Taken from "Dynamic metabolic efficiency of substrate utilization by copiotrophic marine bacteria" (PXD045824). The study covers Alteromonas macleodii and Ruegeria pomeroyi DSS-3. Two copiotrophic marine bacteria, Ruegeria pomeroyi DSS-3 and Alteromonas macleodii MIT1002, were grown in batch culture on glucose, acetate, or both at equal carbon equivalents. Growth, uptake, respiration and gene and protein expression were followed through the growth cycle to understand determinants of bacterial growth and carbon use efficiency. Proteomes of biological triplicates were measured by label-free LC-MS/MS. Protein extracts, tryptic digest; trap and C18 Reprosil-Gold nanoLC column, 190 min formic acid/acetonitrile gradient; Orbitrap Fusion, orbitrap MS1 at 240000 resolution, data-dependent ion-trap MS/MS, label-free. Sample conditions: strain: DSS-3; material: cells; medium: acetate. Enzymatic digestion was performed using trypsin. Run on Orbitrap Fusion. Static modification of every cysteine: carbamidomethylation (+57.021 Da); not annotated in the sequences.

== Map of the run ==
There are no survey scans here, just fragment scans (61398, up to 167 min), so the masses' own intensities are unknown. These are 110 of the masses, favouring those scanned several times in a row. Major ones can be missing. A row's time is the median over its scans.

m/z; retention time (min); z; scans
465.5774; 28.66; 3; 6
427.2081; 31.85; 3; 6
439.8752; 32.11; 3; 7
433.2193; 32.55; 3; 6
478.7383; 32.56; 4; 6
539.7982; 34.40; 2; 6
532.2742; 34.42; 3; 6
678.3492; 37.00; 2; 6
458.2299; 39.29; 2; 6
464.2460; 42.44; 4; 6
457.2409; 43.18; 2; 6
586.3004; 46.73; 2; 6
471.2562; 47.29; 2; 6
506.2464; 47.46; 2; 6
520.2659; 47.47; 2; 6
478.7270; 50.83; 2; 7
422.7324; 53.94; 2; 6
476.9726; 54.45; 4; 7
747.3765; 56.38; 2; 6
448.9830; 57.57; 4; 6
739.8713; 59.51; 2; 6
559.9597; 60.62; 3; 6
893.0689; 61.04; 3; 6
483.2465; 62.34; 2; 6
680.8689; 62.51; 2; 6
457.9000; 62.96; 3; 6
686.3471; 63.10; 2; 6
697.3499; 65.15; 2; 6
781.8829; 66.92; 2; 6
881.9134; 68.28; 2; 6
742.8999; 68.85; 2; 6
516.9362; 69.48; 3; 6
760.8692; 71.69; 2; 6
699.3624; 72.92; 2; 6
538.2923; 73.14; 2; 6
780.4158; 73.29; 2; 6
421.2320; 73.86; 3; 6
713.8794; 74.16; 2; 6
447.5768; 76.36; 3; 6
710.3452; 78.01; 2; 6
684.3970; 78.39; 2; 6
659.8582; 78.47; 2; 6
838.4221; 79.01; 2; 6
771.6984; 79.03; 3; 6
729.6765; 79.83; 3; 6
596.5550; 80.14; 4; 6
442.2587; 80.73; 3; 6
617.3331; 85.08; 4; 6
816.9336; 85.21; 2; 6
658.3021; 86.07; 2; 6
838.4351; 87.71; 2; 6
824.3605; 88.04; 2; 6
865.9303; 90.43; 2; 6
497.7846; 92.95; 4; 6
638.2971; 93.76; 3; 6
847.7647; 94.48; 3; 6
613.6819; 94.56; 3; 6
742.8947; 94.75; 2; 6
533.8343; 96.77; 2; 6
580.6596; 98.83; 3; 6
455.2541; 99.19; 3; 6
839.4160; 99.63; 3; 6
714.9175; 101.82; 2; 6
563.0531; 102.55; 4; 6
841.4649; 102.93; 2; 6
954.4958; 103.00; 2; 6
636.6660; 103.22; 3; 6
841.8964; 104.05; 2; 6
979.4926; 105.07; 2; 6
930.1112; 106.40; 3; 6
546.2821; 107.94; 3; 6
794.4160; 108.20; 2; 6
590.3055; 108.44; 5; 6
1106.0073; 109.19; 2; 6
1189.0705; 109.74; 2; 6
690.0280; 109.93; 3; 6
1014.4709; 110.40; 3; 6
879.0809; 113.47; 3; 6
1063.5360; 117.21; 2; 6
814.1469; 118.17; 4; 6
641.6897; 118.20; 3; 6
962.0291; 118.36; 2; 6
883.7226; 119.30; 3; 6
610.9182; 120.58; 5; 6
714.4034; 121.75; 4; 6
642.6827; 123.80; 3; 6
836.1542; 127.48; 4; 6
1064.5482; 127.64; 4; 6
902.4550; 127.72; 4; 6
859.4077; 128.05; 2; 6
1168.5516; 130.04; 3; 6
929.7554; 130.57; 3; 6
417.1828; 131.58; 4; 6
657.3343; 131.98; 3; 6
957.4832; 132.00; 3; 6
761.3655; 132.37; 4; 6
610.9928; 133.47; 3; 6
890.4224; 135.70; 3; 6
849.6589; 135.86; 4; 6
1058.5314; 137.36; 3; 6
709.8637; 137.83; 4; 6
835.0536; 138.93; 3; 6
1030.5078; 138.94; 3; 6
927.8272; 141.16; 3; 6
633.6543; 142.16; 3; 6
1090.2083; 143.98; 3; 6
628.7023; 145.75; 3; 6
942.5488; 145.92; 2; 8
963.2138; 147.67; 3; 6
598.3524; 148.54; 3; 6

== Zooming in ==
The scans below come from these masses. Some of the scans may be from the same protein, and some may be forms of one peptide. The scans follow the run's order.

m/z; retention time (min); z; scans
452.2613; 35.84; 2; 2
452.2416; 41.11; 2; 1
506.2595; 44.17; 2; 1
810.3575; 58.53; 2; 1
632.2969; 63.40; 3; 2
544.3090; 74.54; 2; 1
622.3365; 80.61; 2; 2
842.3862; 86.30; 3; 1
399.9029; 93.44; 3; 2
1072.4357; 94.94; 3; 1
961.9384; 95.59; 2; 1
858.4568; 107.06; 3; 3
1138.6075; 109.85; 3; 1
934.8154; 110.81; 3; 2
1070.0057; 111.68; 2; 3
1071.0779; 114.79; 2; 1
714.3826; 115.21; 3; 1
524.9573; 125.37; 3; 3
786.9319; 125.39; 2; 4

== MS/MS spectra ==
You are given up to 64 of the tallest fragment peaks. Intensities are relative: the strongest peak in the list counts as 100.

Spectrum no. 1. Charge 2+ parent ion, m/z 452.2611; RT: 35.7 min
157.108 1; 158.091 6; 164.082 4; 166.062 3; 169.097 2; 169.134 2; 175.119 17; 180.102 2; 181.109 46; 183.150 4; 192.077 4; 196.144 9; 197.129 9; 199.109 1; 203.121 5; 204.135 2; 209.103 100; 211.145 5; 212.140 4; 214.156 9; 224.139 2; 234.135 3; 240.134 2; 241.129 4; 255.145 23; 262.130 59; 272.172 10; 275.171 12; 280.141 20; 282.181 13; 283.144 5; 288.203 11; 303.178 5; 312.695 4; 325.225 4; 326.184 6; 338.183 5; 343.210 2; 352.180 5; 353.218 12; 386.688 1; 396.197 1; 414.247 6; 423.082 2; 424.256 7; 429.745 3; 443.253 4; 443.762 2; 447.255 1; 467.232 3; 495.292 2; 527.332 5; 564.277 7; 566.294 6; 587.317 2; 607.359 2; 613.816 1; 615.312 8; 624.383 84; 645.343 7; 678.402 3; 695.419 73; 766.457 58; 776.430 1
Assignments: y1 = 175.119, y2 = 272.172, y3 = 343.210, y4 = 414.247, y5 = 527.332, y6 = 624.383, y6^2 = 312.695, y7 = 695.419, y8 = 766.457, b2 = 209.103, b3 = 280.141, y1-18 = 157.108, y1-17 = 158.091, y2-17 = 255.145, y3-17 = 326.184, y6-17 = 607.359, b3-18 = 262.130, a2 = 181.109, precursor-18^2 = 443.253, internal AP = 169.097, internal PL-28 = 183.150, internal PL = 211.145, internal AAP = 240.134, internal APL = 282.181, internal AAPL = 353.218
Possible identities: {"HAAPLAAPR": "very high, 99%"}
Protein: Uncharacterized protein (SPO1066, Q5LUI8)

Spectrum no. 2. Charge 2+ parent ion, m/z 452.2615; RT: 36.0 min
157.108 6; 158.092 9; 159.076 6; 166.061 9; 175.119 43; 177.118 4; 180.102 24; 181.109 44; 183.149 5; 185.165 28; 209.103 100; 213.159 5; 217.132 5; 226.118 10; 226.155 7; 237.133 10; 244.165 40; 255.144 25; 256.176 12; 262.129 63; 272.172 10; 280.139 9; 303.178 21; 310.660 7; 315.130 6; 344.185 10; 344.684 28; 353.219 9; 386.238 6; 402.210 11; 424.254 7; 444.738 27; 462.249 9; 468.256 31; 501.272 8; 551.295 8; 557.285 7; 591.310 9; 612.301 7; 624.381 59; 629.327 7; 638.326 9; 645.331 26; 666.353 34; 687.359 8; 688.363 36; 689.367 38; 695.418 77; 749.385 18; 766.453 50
The same precursor as scan 1 and at about the same time. Recurring here: scan 1's b2, b3, y1, y2, y6, y7 and y8.
Assignments: y1 = 175.119, y2 = 272.172, y6 = 624.381, y7 = 695.418, y8 = 766.453, b2 = 209.103, b3 = 280.139, y1-18 = 157.108, y1-17 = 158.092, y2-17 = 255.144, b3-18 = 262.129, a2 = 181.109, internal AAPL = 353.219
Possible identities: {"HAAPLAAPR": "very high, 99%"}
Protein: Uncharacterized protein (SPO1066, Q5LUI8)

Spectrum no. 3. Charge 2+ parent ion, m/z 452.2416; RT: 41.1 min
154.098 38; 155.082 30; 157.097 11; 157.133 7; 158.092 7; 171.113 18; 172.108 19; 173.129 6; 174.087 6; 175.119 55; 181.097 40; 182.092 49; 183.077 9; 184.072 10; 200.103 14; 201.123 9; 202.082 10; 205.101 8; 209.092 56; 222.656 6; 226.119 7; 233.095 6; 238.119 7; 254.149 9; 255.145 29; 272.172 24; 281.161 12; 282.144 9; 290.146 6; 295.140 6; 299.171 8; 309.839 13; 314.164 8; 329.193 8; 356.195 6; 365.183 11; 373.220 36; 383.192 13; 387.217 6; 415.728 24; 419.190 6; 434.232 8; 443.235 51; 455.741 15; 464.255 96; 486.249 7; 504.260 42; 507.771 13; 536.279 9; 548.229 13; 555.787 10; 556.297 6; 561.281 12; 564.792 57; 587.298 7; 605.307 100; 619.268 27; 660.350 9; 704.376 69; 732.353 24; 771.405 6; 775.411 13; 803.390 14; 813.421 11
Assignments: y1 = 175.119, y2 = 272.172, y3 = 373.220, y4 = 504.260, y5 = 605.307, y6 = 704.376, y7 = 775.411, b2 = 200.103, b3 = 299.171, y1-17 = 158.092, y2-17 = 255.145, y3-17 = 356.195, y4-18 = 486.249, y5-18 = 587.298, b2-18 = 182.092, b2-17 = 183.077, b3-18 = 281.161, b3-17 = 282.144, b4-17 = 383.192, a2 = 172.108, precursor-18^2 = 443.235, internal VT-28 = 173.129, internal VT = 201.123, internal TM-28 = 205.101, internal TM = 233.095
Possible identities: {"QAVTMTPR": "high, 90%"}
Protein: Iron-sulfur cluster assembly accessory protein (SPO2620, Q5LQ76)
Another precursor seems to contribute: VALAEEDR, 2+, precursor 451.73. Ions: b2 = 171.113, y2 = 290.146, y3 = 419.190, y4 = 548.229, y5 = 619.268, y6 = 732.353, y7 = 803.390

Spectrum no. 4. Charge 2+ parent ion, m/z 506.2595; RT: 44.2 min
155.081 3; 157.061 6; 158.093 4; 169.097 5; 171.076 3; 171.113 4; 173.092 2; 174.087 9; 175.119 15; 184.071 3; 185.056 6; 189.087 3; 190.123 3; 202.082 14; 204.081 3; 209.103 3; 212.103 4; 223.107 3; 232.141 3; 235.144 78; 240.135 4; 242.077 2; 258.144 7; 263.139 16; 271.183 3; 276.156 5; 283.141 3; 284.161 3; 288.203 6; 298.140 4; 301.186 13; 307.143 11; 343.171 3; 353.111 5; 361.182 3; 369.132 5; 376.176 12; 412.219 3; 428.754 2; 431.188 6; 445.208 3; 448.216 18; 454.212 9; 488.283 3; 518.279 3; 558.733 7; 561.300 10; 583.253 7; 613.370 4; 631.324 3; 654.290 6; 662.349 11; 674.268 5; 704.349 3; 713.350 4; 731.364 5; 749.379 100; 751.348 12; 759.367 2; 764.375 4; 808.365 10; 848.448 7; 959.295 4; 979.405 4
Assignments: y1 = 175.119, y3 = 361.182, y4 = 448.216, y5 = 561.300, y6 = 662.349, y7 = 749.379, y8 = 848.448, b2 = 263.139, y1-17 = 158.093, y3-18 = 343.171, y4-17 = 431.188, y7-18 = 731.364, a2 = 235.144, internal ST-18 = 171.076, internal ST = 189.087, internal ISG-18 = 240.135, internal ISG = 258.144
Possible identities: {"YVSTISGER": "very high, 99%"}
Protein: von Willebrand factor type A domain protein (SPO2221, Q5LRA8)
Another precursor seems to contribute: NSGPAEFCK, 2+, precursor 505.23. Ions: b2 = 202.082, y2 = 307.143, y3 = 454.212, y4 = 583.253, y5 = 654.290, y6 = 751.348, y7 = 808.365

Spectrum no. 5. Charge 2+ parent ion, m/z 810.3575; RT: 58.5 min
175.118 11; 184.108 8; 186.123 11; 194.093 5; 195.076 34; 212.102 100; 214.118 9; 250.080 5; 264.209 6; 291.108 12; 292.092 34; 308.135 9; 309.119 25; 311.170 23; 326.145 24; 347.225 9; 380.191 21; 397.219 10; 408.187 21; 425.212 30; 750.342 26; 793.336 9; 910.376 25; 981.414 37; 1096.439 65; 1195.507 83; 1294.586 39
Assignments: y3 = 347.225, y7 = 750.342, y8 = 910.376, y9 = 981.414, y10 = 1096.439, y11 = 1195.507, y12 = 1294.586, b2 = 212.102, b3 = 326.145, b4 = 425.212, b2-18 = 194.093, b2-17 = 195.076, b3-18 = 308.135, b3-17 = 309.119, b4-17 = 408.187, a2 = 184.108, a4 = 397.219, internal NV-28 = 186.123, internal NV = 214.118, internal PNV = 311.170
Possible identities: {"NPNVVDACGCGESIK": "very high, 99%"}
Protein: Iron-sulfur cluster assembly accessory protein (SPO2620, Q5LQ76)

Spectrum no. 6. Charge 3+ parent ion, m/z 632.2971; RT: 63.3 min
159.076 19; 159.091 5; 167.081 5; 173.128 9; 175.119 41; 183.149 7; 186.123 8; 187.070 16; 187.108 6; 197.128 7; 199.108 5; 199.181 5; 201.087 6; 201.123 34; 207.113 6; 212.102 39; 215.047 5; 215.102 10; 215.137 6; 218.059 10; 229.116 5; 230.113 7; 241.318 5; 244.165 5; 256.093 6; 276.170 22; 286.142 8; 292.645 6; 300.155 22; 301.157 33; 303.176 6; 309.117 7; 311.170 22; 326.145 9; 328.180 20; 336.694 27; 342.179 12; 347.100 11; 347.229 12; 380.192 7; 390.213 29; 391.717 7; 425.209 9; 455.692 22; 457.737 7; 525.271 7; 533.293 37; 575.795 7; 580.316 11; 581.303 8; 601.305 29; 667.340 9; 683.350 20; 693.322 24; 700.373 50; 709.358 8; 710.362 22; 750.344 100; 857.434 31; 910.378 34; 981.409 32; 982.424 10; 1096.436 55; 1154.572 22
Against scan 5, the neutral mass is about 275.17 Da heavier. Recurring here: scan 5's y3, y7, y8, y9 and y10. Shifted by that mass: scan 5's b3 to 601.305 (b5 here), b4 to 700.373 (b6 here).
Assignments: y3 = 347.229, y5 = 533.293, y6 = 693.322, y7 = 750.344, y8 = 910.378, y8^2 = 455.692, y9 = 981.409, y10 = 1096.436, b2 = 276.170, b3 = 390.213, b5 = 601.305, b5^2 = 301.157, b6 = 700.373, b8^2 = 457.737, b5-17^2 = 292.645, b6-17 = 683.350, b6-17^2 = 342.179, b7-17^2 = 391.717, internal DA-28 = 159.076, internal SI-28 = 173.128, internal DA = 187.070, internal VD-28 = 187.108, internal SI = 201.123, internal NP = 212.102, internal VD = 215.102, internal CG = 218.059, internal VDA = 286.142, internal PNV = 311.170, internal NPN = 326.145, internal DAC = 347.100
Possible identities: {"FKNPNVVDACGCGESIK": "very high, 99%"}
Protein: Iron-sulfur cluster assembly accessory protein (SPO2620, Q5LQ76)

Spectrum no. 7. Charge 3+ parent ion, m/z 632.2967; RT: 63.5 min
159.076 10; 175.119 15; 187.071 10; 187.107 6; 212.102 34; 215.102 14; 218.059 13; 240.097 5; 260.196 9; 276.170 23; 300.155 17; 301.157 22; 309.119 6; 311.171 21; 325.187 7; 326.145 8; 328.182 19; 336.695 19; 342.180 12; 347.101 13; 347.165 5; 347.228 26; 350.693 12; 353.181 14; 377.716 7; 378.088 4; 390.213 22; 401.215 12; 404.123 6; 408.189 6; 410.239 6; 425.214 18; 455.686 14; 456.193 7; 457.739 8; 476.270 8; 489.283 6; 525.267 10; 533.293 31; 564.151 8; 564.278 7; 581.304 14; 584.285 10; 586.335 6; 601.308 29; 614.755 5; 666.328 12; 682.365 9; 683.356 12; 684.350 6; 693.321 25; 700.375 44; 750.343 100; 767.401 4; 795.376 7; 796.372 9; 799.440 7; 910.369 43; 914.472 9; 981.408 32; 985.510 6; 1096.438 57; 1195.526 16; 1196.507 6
Same precursor as scan 6 and at about the same time. Recurring here: scan 6's y3, y5, y6, y7, y8, y8^2, y9 and y10.
Assignments: y2 = 260.196, y3 = 347.228, y4 = 476.270, y5 = 533.293, y6 = 693.321, y6^2 = 347.165, y7 = 750.343, y8 = 910.369, y8^2 = 455.686, y9 = 981.408, y10 = 1096.438, b2 = 276.170, b3 = 390.213, b5 = 601.308, b5^2 = 301.157, b6 = 700.375, b6^2 = 350.693, b7 = 799.440, b8 = 914.472, b8^2 = 457.739, b9 = 985.510, b5-17 = 584.285, b6-18 = 682.365, b6-17 = 683.356, b6-17^2 = 342.180, internal DA-28 = 159.076, internal DA = 187.071, internal VD-28 = 187.107, internal NP = 212.102, internal VD = 215.102, internal CG = 218.059, internal PNV = 311.171, internal NPN = 326.145, internal DAC = 347.101, internal CGC = 378.088, internal DACG = 404.123, internal PNVV = 410.239, internal NPNV = 425.214, internal PNVVD = 525.267
Possible identities: {"FKNPNVVDACGCGESIK": "very high, 99%"}
Protein: Iron-sulfur cluster assembly accessory protein (SPO2620, Q5LQ76)

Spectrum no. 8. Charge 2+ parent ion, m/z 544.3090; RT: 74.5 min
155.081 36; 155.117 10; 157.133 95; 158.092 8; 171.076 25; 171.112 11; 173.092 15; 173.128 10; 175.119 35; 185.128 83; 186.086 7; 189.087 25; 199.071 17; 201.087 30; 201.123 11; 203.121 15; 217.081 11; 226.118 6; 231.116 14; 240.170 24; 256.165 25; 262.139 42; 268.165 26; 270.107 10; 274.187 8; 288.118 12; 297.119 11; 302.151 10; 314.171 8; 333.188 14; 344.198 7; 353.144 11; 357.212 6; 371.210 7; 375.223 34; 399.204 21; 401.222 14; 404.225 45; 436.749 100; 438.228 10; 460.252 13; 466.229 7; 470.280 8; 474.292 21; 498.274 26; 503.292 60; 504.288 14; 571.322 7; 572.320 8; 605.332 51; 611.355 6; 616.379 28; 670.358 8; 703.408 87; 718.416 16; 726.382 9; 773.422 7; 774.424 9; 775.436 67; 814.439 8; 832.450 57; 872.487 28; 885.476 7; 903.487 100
Assignments: y1 = 175.119, y3 = 333.188, y4 = 404.225, y5 = 503.292, y6 = 616.379, y7 = 703.408, y8 = 832.450, y9 = 903.487, b2 = 185.128, b3 = 256.165, y1-17 = 158.092, y8-18 = 814.439, y9-18 = 885.476, a2 = 157.133, internal VA = 171.112, internal AE-28 = 173.092, internal SL-28 = 173.128, internal AE = 201.087, internal SL = 201.123, internal AES-18 = 270.107, internal AES = 288.118, internal LAE = 314.171
Possible identities: {"ALAESLVASAR": "very high, 99%"}
Protein: Transcriptional regulator, MarR family (SPO1453, Q5LTG1)
Another precursor seems to contribute: ESPGIMVIDK, 2+, precursor 544.79. Ions: b2 = 217.081, y2 = 262.139, y3 = 375.223, y4 = 474.292, y5 = 605.332, y6 = 718.416, y7 = 775.436, y8 = 872.487

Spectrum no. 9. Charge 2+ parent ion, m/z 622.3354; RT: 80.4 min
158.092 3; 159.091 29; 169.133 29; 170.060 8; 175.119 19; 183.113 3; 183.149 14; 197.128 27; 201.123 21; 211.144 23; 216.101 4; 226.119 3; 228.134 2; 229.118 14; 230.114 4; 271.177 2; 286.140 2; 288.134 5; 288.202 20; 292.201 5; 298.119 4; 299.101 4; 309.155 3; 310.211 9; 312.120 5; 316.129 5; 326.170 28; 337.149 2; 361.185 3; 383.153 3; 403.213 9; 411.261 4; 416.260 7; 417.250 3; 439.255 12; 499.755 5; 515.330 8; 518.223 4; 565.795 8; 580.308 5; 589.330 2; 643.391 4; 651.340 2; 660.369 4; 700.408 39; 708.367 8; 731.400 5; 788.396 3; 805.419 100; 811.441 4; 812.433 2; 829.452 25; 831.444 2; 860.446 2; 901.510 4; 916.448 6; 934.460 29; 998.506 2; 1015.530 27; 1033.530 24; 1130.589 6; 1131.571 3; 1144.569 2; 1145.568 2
Assignments: y1 = 175.119, y2 = 288.202, y4 = 580.308, y5 = 651.340, y6 = 708.367, y7 = 805.419, y7^2 = 403.213, y8 = 934.460, y9 = 1033.530, y10 = 1130.589, y10^2 = 565.795, b2 = 211.144, b3 = 310.211, b4 = 439.255, y1-17 = 158.092, y2-17 = 271.177, y7-17 = 788.396, y8-18 = 916.448, b3-18 = 292.201, a2 = 183.149, a4 = 411.261, internal PV-28 = 169.133, internal PV = 197.128, internal PGA = 226.119, internal PVE = 326.170, internal PGAYE = 518.223
Possible identities: {"LPVEPGAYEIR": "very high, 99%"}
Protein: von Willebrand factor type A domain protein (SPO2221, Q5LRA8)
Another precursor seems to contribute: VEWEGQVQLR, 2+, precursor 622.32. Ions: b2 = 229.118, y3 = 416.260, y4 = 515.330, y5 = 643.391, y6 = 700.408, y7 = 829.452, y8 = 1015.530, y9 = 1144.569

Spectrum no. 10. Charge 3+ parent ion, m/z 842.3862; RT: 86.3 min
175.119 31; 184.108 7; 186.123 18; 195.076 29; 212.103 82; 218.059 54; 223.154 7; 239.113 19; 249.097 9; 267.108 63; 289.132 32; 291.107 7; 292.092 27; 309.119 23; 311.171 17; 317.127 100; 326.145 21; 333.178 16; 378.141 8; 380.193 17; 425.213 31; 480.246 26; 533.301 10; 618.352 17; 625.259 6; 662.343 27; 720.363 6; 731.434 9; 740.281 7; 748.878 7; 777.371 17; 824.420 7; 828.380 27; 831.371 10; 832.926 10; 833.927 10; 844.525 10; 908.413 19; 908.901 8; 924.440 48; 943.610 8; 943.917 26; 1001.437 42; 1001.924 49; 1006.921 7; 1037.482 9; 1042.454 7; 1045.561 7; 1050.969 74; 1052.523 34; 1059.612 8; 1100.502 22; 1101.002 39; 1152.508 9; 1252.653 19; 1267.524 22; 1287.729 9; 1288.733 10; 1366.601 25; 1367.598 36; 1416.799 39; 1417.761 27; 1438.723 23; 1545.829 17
Compared with scan 5, this peptide measures about 905.44 Da heavier. Recurring here: scan 5's b2, b3 and b4. Moved by the same mass: scan 5's y3 to 1252.653 (y11 here).
Assignments: y1 = 175.119, y5 = 533.301, y6 = 662.343, y7 = 777.371, y8 = 924.440, y9 = 1052.523, y11 = 1252.653, y13 = 1438.723, y15^2 = 828.380, y16^2 = 908.413, y17^2 = 943.917, y18^2 = 1001.437, y19^2 = 1050.969, y20^2 = 1100.502, b2 = 212.103, b3 = 326.145, b4 = 425.213, y19-17^2 = 1042.454, b2-17 = 195.076, b3-17 = 309.119, a2 = 184.108, internal PNV = 311.171, y20^2 13C = 1101.002
Possible identities: {"NPNVVDACGCGESIKFDESLASR": "very high, 99%"}
Protein: Iron-sulfur cluster assembly accessory protein (SPO2620, Q5LQ76)
Another precursor seems to contribute: CGVVDDEGEEIFADK, 2+, precursor 841.86. Ions: b2 = 218.059, b3 = 317.127, y3 = 333.178, y4 = 480.246, y9 = 1037.482, y10 = 1152.508, y11 = 1267.524, y12 = 1366.601

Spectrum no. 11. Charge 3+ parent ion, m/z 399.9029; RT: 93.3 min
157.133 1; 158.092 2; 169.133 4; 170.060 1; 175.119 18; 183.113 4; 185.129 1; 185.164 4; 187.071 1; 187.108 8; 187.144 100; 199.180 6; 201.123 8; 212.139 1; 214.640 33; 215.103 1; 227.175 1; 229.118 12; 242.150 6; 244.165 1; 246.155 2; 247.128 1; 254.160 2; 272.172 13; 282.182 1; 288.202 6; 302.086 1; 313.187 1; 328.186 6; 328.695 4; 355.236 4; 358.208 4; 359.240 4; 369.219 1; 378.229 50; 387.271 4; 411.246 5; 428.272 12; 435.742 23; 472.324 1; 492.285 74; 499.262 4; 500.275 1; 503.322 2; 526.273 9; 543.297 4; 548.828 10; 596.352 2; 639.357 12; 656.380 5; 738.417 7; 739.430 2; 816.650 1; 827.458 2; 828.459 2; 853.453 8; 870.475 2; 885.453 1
Assignments: y1 = 175.119, y2 = 272.172, y3 = 428.272, y3^2 = 214.640, y4 = 543.297, y5 = 656.380, y5^2 = 328.695, y6^2 = 378.229, y7 = 870.475, y7^2 = 435.742, y8^2 = 492.285, y9^2 = 548.828, y1-17 = 158.092, y2-18 = 254.160, y3-17 = 411.246, y4-17 = 526.273, y5-17 = 639.357, y6-17 = 738.417, y6-18^2 = 369.219, y7-17 = 853.453, a2 = 187.144, internal DV-28 = 187.108, internal LL-28 = 199.180, internal LD-28 = 201.123, internal DV = 215.103, internal LL = 227.175, internal LD = 229.118, internal LDV = 328.186
Possible identities: {"TLLDVLDRPR": "very high, 99%"}
Protein: Transcriptional regulator, MarR family (SPO1453, Q5LTG1)

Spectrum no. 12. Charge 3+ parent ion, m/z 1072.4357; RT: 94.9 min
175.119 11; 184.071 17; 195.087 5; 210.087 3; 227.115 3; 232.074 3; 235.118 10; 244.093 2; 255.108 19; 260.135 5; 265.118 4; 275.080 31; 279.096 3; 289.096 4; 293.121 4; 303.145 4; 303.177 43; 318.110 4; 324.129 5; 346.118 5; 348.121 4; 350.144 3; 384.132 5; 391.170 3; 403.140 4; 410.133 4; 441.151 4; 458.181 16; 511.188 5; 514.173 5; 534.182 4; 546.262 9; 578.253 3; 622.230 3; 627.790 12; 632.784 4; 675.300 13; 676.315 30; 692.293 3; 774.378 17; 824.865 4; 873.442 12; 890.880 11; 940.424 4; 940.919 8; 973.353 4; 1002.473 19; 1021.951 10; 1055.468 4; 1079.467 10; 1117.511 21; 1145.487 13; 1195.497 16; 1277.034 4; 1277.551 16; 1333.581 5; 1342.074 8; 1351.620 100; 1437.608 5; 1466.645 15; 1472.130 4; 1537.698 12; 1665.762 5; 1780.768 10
Assignments: y1 = 175.119, y3 = 303.177, y5 = 546.262, y6 = 675.300, y7 = 774.378, y8 = 873.442, y9 = 1002.473, y10 = 1117.511, y11^2 = 627.790, y12 = 1351.620, y12^2 = 676.315, y13 = 1466.645, y14 = 1537.698, y15 = 1665.762, y16 = 1780.768, y16^2 = 890.880, y17^2 = 940.424, y18^2 = 1021.951, y19^2 = 1079.467, y21^2 = 1195.497, y22^2 = 1277.034, b3 = 275.080, b4 = 346.118, b5 = 403.140, b6 = 534.182, y5-17^2 = 265.118, y15-17^2 = 824.865, internal CA = 232.074, internal PH = 235.118, internal DQ = 244.093, internal DY = 279.096, internal GCA = 289.096, internal GME = 318.110, internal TMD = 348.121, internal DPH = 350.144, internal YTMD = 511.188, internal PHDEV = 578.253
Possible identities: {"GGCAGMEYTMDYVDQADPHDEVVEQDGAR": "very high, 99%"}
Protein: Iron-sulfur cluster assembly accessory protein (SPO2620, Q5LQ76)

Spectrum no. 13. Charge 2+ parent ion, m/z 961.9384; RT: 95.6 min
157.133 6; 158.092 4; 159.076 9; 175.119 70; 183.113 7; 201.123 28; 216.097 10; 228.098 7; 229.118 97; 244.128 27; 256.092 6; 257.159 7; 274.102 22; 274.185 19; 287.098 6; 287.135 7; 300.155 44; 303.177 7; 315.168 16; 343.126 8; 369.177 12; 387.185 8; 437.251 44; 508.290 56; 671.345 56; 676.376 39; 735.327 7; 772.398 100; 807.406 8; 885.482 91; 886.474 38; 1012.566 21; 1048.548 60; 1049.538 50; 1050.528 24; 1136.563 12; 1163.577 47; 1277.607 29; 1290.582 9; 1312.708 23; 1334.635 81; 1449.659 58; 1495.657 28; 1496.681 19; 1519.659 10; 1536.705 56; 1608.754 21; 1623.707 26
Assignments: y1 = 175.119, y2 = 274.185, y3 = 437.251, y4 = 508.290, y5 = 671.345, y6 = 772.398, y7 = 885.482, y8 = 1048.548, y9 = 1163.577, y10 = 1277.607, y11 = 1334.635, y12 = 1449.659, y13 = 1536.705, y14 = 1623.707, b2 = 229.118, b3 = 300.155, b4 = 387.185, y1-17 = 158.092, y2-17 = 257.159, y13-17 = 1519.659, b4-18 = 369.177, a2 = 201.123, internal AS = 159.076, internal DAS-18 = 256.092, internal DAS = 274.102, internal DGN = 287.098
Possible identities: {"LDASSDGNDYLTYAYVR": "very high, 99%"}
Protein: von Willebrand factor type A domain protein (SPO2221, Q5LRA8)

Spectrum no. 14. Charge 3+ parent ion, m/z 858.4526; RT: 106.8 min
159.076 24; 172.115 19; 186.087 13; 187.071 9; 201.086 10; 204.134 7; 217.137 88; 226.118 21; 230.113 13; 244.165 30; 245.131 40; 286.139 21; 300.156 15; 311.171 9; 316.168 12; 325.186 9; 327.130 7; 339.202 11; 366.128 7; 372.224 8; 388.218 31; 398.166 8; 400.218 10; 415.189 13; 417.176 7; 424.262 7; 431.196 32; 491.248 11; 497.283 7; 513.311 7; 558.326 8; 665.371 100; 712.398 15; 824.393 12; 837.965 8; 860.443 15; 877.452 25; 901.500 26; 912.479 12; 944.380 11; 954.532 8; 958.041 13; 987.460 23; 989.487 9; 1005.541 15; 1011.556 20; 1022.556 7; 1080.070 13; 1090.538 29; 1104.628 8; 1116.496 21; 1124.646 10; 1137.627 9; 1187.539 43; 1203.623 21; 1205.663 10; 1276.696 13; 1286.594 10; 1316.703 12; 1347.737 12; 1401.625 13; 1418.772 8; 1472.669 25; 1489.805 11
Assignments: y5 = 497.283, y7 = 665.371, y9 = 877.452, y10 = 1005.541, y12 = 1205.663, y13 = 1276.696, y14 = 1347.737, y15 = 1418.772, y16 = 1489.805, y20^2 = 901.500, y21^2 = 958.041, y22^2 = 1022.556, y23^2 = 1080.070, b2 = 159.076, b3 = 230.113, b5 = 415.189, b4-17 = 327.130, b5-17 = 398.166, internal APG = 226.118, internal ELG = 300.156
Possible identities: {"SAANADELGAALAAAATVKPDPAPGPAR": "high, 90%"}
Protein: von Willebrand factor type A domain protein (SPO2221, Q5LRA8)
Another precursor seems to contribute: SYDVEIGPGLIAEAGAR, 2+, precursor 859.44. Ions: b3 = 366.128, y10 = 954.532, y11 = 1011.556, y12 = 1124.646

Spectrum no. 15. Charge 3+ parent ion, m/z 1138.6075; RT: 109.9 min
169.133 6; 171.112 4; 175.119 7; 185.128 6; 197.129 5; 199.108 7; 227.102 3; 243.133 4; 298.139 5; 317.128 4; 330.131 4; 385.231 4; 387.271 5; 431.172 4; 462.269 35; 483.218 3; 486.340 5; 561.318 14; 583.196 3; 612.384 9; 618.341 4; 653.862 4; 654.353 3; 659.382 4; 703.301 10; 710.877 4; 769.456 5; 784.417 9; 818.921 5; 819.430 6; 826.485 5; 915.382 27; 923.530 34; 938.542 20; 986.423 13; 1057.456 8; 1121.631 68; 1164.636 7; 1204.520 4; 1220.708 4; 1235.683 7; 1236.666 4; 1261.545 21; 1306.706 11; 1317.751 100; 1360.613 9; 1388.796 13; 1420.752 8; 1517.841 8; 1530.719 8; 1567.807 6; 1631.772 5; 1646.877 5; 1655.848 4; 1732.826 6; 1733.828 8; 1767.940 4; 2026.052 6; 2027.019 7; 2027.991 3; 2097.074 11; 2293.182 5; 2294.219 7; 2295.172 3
Assignments: y1 = 175.119, y3 = 387.271, y4 = 486.340, y7 = 769.456, y7^2 = 385.231, y8 = 826.485, y9 = 923.530, y9^2 = 462.269, y11 = 1121.631, y11^2 = 561.318, y12 = 1220.708, y13 = 1317.751, y13^2 = 659.382, y14 = 1388.796, y15 = 1517.841, y16 = 1646.877, b2 = 185.128, b6 = 612.384, b10 = 938.542, b12 = 1164.636, b13 = 1235.683, b13^2 = 618.341, b14 = 1306.706, b14^2 = 653.862, b15 = 1420.752, b15^2 = 710.877, b16 = 1567.807, b16^2 = 784.417, b18 = 1767.940, b21 = 2097.074, b23 = 2293.182, b17-18^2 = 818.921, internal PV-28 = 169.133, internal PT-28 = 171.112, internal PV = 197.129, internal PT = 199.108, internal PE = 227.102, internal LE = 243.133, internal APE = 298.139, internal EEA = 330.131, internal PEAAN = 483.218, b17-18^2 13C = 819.430
Possible identities: {"IALASRPTGAPEAANFSLEEAPVPTPGPGEVLVR": "very high, 99%"}
Protein: NADP-dependent oxidoreductase, L4bD family (SPO3013, Q5LP39)

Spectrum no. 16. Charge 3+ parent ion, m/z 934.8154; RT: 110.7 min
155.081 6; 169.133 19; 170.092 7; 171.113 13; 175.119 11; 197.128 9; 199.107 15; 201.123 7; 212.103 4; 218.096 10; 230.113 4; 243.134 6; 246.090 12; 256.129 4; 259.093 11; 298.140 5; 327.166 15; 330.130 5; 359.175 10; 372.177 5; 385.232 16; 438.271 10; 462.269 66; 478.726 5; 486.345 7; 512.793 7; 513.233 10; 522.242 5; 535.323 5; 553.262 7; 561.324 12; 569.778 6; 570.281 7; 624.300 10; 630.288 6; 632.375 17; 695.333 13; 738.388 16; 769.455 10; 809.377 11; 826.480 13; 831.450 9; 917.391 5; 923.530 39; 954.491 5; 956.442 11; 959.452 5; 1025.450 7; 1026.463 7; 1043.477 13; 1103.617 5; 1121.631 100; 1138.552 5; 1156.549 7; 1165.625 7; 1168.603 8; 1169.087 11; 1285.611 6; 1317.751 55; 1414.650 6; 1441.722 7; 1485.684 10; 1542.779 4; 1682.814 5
Relative to scan 15, the neutral mass is about 611.38 Da lighter. The peaks in common include scan 15's y7, y7^2, y8, y9, y9^2, y11, y11^2 and y13. Moved by the same mass: scan 15's b10 to 327.166 (b4 here), b12 to 553.262 (b6 here), b13 to 624.300 (b7 here), b14 to 695.333 (b8 here), b15 to 809.377 (b9 here).
Assignments: y1 = 175.119, y4 = 486.345, y7 = 769.455, y7^2 = 385.232, y8 = 826.480, y9 = 923.530, y9^2 = 462.269, y10^2 = 512.793, y11 = 1121.631, y11^2 = 561.324, y13 = 1317.751, b2 = 199.107, b3 = 256.129, b4 = 327.166, b6 = 553.262, b7 = 624.300, b8 = 695.333, b9 = 809.377, b10 = 956.442, b11 = 1043.477, b13 = 1285.611, b14 = 1414.650, b15 = 1485.684, y11-18 = 1103.617, b12-18 = 1138.552, a2 = 171.113, internal PG = 155.081, internal PV-28 = 169.133, internal PV = 197.128, internal SL = 201.123, internal GPG = 212.103, internal TGA = 230.113, internal LE = 243.134, internal EE = 259.093, internal APE = 298.140, internal EEA = 330.130, internal LEE = 372.177, internal PEAANF = 630.288
Possible identities: {"PTGAPEAANFSLEEAPVPTPGPGEVLVR": "very high, 99%"}
Protein: NADP-dependent oxidoreductase, L4bD family (SPO3013, Q5LP39)

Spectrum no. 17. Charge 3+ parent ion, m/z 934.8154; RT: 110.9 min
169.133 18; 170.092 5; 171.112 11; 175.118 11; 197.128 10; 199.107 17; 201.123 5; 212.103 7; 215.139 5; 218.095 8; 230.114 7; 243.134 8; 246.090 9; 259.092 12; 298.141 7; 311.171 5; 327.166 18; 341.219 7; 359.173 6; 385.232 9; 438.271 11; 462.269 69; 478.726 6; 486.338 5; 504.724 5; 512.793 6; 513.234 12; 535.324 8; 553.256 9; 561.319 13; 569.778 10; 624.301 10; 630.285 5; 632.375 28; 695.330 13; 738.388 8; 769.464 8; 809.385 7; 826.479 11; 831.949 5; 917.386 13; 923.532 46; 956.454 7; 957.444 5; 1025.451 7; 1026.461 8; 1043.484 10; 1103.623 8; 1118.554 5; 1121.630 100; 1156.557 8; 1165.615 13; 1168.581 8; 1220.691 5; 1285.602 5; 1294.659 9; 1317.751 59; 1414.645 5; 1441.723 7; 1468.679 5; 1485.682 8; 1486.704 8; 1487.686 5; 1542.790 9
The same precursor as scan 16 and at about the same time. Shared peaks include that scan's y7^2, y8, y9, y9^2, y10^2, y11, y11^2 and y13.
Assignments: y1 = 175.118, y4 = 486.338, y7 = 769.464, y7^2 = 385.232, y8 = 826.479, y9 = 923.532, y9^2 = 462.269, y10^2 = 512.793, y11 = 1121.630, y11^2 = 561.319, y12 = 1220.691, y13 = 1317.751, b2 = 199.107, b4 = 327.166, b6 = 553.256, b7 = 624.301, b8 = 695.330, b9 = 809.385, b10 = 956.454, b11 = 1043.484, b12 = 1156.557, b13 = 1285.602, b14 = 1414.645, b15 = 1485.682, y11-18 = 1103.623, b11-17 = 1026.461, a2 = 171.112, internal PV-28 = 169.133, internal PV = 197.128, internal SL = 201.123, internal GPG = 212.103, internal LE-28 = 215.139, internal TGA = 230.114, internal LE = 243.134, internal EE = 259.092, internal APE = 298.141, internal PEAANF = 630.285
Possible identities: {"PTGAPEAANFSLEEAPVPTPGPGEVLVR": "very high, 99%"}
Protein: NADP-dependent oxidoreductase, L4bD family (SPO3013, Q5LP39)

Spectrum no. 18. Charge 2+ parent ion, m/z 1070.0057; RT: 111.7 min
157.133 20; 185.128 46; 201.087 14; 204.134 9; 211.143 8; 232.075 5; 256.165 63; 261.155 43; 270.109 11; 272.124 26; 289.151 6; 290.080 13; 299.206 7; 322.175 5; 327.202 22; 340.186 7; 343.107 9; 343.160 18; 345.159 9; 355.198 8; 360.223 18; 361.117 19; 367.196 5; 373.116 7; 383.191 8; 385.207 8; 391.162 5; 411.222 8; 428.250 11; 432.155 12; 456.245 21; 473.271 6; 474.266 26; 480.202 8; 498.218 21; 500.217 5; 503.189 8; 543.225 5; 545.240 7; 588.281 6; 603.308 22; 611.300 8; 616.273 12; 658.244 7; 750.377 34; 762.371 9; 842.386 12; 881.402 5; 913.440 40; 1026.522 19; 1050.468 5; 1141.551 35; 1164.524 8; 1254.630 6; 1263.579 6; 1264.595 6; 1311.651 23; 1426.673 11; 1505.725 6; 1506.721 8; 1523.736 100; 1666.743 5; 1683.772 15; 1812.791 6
Assignments: y2 = 204.134, y3 = 261.155, y4 = 360.223, y5 = 474.266, y6 = 603.308, y7 = 750.377, y8 = 913.440, y9 = 1026.522, y10 = 1141.551, y11 = 1254.630, y12 = 1311.651, y13 = 1426.673, y14 = 1523.736, y14^2 = 762.371, y15 = 1683.772, y15^2 = 842.386, y16 = 1812.791, b2 = 185.128, b3 = 256.165, b4 = 327.202, b5 = 456.245, b6 = 616.273, y14-18 = 1505.725, y14-17 = 1506.721, y15-17 = 1666.743, a2 = 157.133, a4 = 299.206, a5 = 428.250, a6 = 588.281, internal AE = 201.087, internal PDG = 270.109, internal AAE = 272.124, internal EC = 290.080, internal AEC-18 = 343.107, internal ENV = 343.160, internal AEC = 361.117, internal CPD = 373.116, internal PDGI = 383.191, internal LAAE = 385.207, internal FEN = 391.162, internal AAEC = 432.155, internal PDGID = 498.218, internal PDGIDI = 611.300
Possible identities: {"ALAAECPDGIDIYFENVGGK": "very high, 99%"}
Protein: NADP-dependent oxidoreductase, L4bD family (SPO3013, Q5LP39)

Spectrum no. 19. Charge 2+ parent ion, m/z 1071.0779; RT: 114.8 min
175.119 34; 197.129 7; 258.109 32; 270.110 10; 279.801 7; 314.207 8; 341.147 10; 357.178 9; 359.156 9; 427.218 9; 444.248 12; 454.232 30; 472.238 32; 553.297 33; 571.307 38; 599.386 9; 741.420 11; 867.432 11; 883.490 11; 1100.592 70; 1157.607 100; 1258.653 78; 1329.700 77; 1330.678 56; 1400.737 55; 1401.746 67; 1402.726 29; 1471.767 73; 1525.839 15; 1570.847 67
Assignments: y1 = 175.119, y11 = 1100.592, y12 = 1157.607, y13 = 1258.653, y14 = 1329.700, y15 = 1400.737, y16 = 1471.767, y17 = 1570.847, b3 = 258.109, b4 = 359.156, b5 = 472.238, b6 = 571.307, b8 = 741.420, b10 = 883.490, b4-18 = 341.147, b5-18 = 454.232, b6-18 = 553.297, a5 = 444.248, internal PV = 197.129, internal TLV = 314.207, y15 13C = 1401.746
Possible identities: {"AGETLVVAAATGPVGSMVGQVAR": "high, 90%"}
Protein: NADP-dependent oxidoreductase, L4bD family (SPO3013, Q5LP39)

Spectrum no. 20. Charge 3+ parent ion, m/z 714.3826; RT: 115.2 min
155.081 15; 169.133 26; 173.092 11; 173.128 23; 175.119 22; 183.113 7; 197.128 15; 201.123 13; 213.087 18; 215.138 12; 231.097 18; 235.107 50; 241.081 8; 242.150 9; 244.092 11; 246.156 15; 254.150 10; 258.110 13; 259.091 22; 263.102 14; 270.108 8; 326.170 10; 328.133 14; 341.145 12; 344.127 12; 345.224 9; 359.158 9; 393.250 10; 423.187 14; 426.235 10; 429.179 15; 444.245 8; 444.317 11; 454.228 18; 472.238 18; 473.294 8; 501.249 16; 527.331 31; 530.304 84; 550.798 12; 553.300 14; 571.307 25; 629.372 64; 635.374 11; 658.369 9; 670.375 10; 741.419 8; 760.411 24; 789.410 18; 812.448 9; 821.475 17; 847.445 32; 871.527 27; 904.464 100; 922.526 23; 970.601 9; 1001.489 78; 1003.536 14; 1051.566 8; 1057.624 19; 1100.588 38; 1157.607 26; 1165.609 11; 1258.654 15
The same neutral mass as scan 19, at another charge and at about the same time. Shared peaks include scan 19's b4, b5, b6, b8, y1, y11, y12 and y13.
Assignments: y1 = 175.119, y2 = 246.156, y3 = 345.224, y5 = 530.304, y6 = 629.372, y7 = 760.411, y8 = 847.445, y9 = 904.464, y10 = 1003.536, y11 = 1100.588, y11^2 = 550.798, y12 = 1157.607, y13 = 1258.654, b3 = 258.110, b4 = 359.158, b5 = 472.238, b6 = 571.307, b7 = 670.375, b8 = 741.419, b9 = 812.448, b4-18 = 341.145, b5-18 = 454.228, b6-18 = 553.300, a5 = 444.245, internal GP = 155.081, internal PV-28 = 169.133, internal AT = 173.092, internal PV = 197.128, internal ET-18 = 213.087, internal TL = 215.138, internal ET = 231.097, internal VAA = 242.150, internal GPV = 254.150
Possible identities: {"AGETLVVAAATGPVGSMVGQVAR": "very high, 99%"}
Protein: NADP-dependent oxidoreductase, L4bD family (SPO3013, Q5LP39)
Another precursor seems to contribute: DFNETSVLEFVK, 2+, precursor 714.36. Ions: b2 = 263.102, y3 = 393.250, y5 = 635.374, y7 = 821.475, y8 = 922.526, y9 = 1051.566, y10 = 1165.609

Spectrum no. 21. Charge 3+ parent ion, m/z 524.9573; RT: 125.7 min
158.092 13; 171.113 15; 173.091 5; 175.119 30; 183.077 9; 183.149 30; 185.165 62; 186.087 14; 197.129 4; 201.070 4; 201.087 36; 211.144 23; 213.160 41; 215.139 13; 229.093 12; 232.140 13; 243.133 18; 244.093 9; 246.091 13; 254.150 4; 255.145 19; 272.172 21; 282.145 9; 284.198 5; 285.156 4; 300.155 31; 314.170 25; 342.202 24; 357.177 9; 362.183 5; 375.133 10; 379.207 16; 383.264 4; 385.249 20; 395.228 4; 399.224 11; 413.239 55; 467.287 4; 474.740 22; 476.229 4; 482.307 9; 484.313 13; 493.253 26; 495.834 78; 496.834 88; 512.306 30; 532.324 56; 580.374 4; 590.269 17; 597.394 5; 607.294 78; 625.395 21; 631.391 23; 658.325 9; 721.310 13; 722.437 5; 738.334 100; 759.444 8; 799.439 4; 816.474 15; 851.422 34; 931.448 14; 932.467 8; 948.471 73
Assignments: y1 = 175.119, y2 = 232.140, y3 = 379.207, y4 = 493.253, y5 = 607.294, y6 = 738.334, y7 = 851.422, y8 = 948.471, y8^2 = 474.740, b2 = 213.160, b3 = 342.202, b4 = 413.239, b5 = 512.306, b6 = 625.395, b7 = 722.437, y1-17 = 158.092, y3-17 = 362.183, y4-17 = 476.229, y5-17 = 590.269, y6-17 = 721.310, y8-17 = 931.448, b4-18 = 395.228, a2 = 185.165, a5 = 484.313, a6 = 597.394, internal AV = 171.113, internal EA-28 = 173.091, internal EA-18 = 183.077, internal LP-28 = 183.149, internal EA = 201.087, internal LP = 211.144, internal LE-28 = 215.139, internal NN = 229.093, internal LE = 243.133, internal EAV-18 = 282.145, internal AVL = 284.198, internal EAV = 300.155, internal LEA = 314.170
Possible identities: {"VLEAVLPLMNNFGR": "very high, 99%"}
Protein: NADP-dependent oxidoreductase, L4bD family (SPO3013, Q5LP39)
Another precursor seems to contribute: MNELVAVGQVFLPR, 3+, precursor 524.96. Ions: b2 = 246.091, y2 = 272.172, b3 = 375.133, y4 = 532.324, y5 = 631.391, b6 = 658.325, y7 = 816.474

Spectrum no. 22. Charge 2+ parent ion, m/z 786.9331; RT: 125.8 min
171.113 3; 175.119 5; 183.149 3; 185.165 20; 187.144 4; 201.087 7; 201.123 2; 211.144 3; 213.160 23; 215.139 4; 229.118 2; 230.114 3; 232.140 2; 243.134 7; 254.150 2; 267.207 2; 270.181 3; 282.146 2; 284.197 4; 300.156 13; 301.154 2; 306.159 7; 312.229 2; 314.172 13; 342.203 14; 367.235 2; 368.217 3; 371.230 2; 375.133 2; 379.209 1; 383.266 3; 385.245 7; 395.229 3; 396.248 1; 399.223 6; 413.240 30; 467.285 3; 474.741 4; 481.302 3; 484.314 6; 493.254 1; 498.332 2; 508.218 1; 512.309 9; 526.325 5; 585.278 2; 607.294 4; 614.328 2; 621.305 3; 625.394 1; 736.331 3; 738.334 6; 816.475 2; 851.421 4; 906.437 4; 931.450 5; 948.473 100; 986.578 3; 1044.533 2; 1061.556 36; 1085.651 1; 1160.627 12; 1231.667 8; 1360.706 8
Same neutral mass as scan 21, at another charge and at about the same time. Shared peaks include scan 21's y2, y3, y4, y5, y6, y7, y8 and y8^2.
Assignments: y1 = 175.119, y2 = 232.140, y3 = 379.209, y4 = 493.254, y5 = 607.294, y6 = 738.334, y7 = 851.421, y8 = 948.473, y8^2 = 474.741, y9 = 1061.556, y10 = 1160.627, y11 = 1231.667, y12 = 1360.706, b2 = 213.160, b3 = 342.203, b4 = 413.240, b5 = 512.309, b6 = 625.394, y8-17 = 931.450, y9-17 = 1044.533, b4-18 = 395.229, a2 = 185.165, a4 = 385.245, a5 = 484.314, internal AV = 171.113, internal LP-28 = 183.149, internal EA = 201.087, internal LP = 211.144, internal LE-28 = 215.139, internal LE = 243.134, internal EAV-18 = 282.146, internal AVL = 284.197, internal EAV = 300.156, internal LEA = 314.172
Possible identities: {"VLEAVLPLMNNFGR": "very high, 99%"}
Protein: NADP-dependent oxidoreductase, L4bD family (SPO3013, Q5LP39)
Another precursor seems to contribute: TQAFHPMCFTDLGIDLSDMR, 3+, precursor 785.69. Ions: b2 = 230.114, y2 = 306.159, y4 = 508.218, b5 = 585.278, y5 = 621.305, y6 = 736.331, y8 = 906.437

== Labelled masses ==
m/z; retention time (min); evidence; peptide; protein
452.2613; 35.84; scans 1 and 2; HAAPLAAPR; Uncharacterized protein (Q5LUI8)
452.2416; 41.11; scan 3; QAVTMTPR; Iron-sulfur cluster assembly accessory protein (Q5LQ76)
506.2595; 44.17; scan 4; YVSTISGER; von Willebrand factor type A domain protein (Q5LRA8)
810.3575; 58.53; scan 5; NPNVVDACGCGESIK; Iron-sulfur cluster assembly accessory protein (Q5LQ76)
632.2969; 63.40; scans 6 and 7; FKNPNVVDACGCGESIK; Iron-sulfur cluster assembly accessory protein (Q5LQ76)
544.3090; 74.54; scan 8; ALAESLVASAR; Transcriptional regulator, MarR family (Q5LTG1)
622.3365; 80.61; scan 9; LPVEPGAYEIR; von Willebrand factor type A domain protein (Q5LRA8)
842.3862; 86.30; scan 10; NPNVVDACGCGESIKFDESLASR; Iron-sulfur cluster assembly accessory protein (Q5LQ76)
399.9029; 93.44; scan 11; TLLDVLDRPR; Transcriptional regulator, MarR family (Q5LTG1)
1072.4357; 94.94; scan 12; GGCAGMEYTMDYVDQADPHDEVVEQDGAR; Iron-sulfur cluster assembly accessory protein (Q5LQ76)
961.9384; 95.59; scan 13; LDASSDGNDYLTYAYVR; von Willebrand factor type A domain protein (Q5LRA8)
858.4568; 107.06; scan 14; SAANADELGAALAAAATVKPDPAPGPAR; von Willebrand factor type A domain protein (Q5LRA8)
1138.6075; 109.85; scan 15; IALASRPTGAPEAANFSLEEAPVPTPGPGEVLVR; NADP-dependent oxidoreductase, L4bD family (Q5LP39)
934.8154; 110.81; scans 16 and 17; PTGAPEAANFSLEEAPVPTPGPGEVLVR; NADP-dependent oxidoreductase, L4bD family (Q5LP39)
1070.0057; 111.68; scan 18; ALAAECPDGIDIYFENVGGK; NADP-dependent oxidoreductase, L4bD family (Q5LP39)
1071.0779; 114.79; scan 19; AGETLVVAAATGPVGSMVGQVAR; NADP-dependent oxidoreductase, L4bD family (Q5LP39)
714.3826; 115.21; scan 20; AGETLVVAAATGPVGSMVGQVAR; NADP-dependent oxidoreductase, L4bD family (Q5LP39)
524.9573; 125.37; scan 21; VLEAVLPLMNNFGR; NADP-dependent oxidoreductase, L4bD family (Q5LP39)
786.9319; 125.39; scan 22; VLEAVLPLMNNFGR; NADP-dependent oxidoreductase, L4bD family (Q5LP39)

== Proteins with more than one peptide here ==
- Scans 3, 5, 6, 7, 10 and 12: 5 peptides of Iron-sulfur cluster assembly accessory protein (SPO2620, Q5LQ76). These scans cover residues 12-19, 43-71 and 100-124 of its 124 residues.
- Scans 4, 9, 13 and 14: 4 peptides of von Willebrand factor type A domain protein (SPO2221, Q5LRA8). These scans cover residues 189-216, 358-368, 423-439 and 547-555 of its 565 residues.
- Scans 8 and 11: 2 peptides of Transcriptional regulator, MarR family (SPO1453, Q5LTG1). These scans cover residues 106-116 and 140-149 of its 152 residues.
- Scans 15, 16, 17, 18, 19, 20, 21 and 22: 5 peptides of NADP-dependent oxidoreductase, L4bD family (SPO3013, Q5LP39). These scans cover residues 8-41, 146-168 and 211-244 of its 346 residues.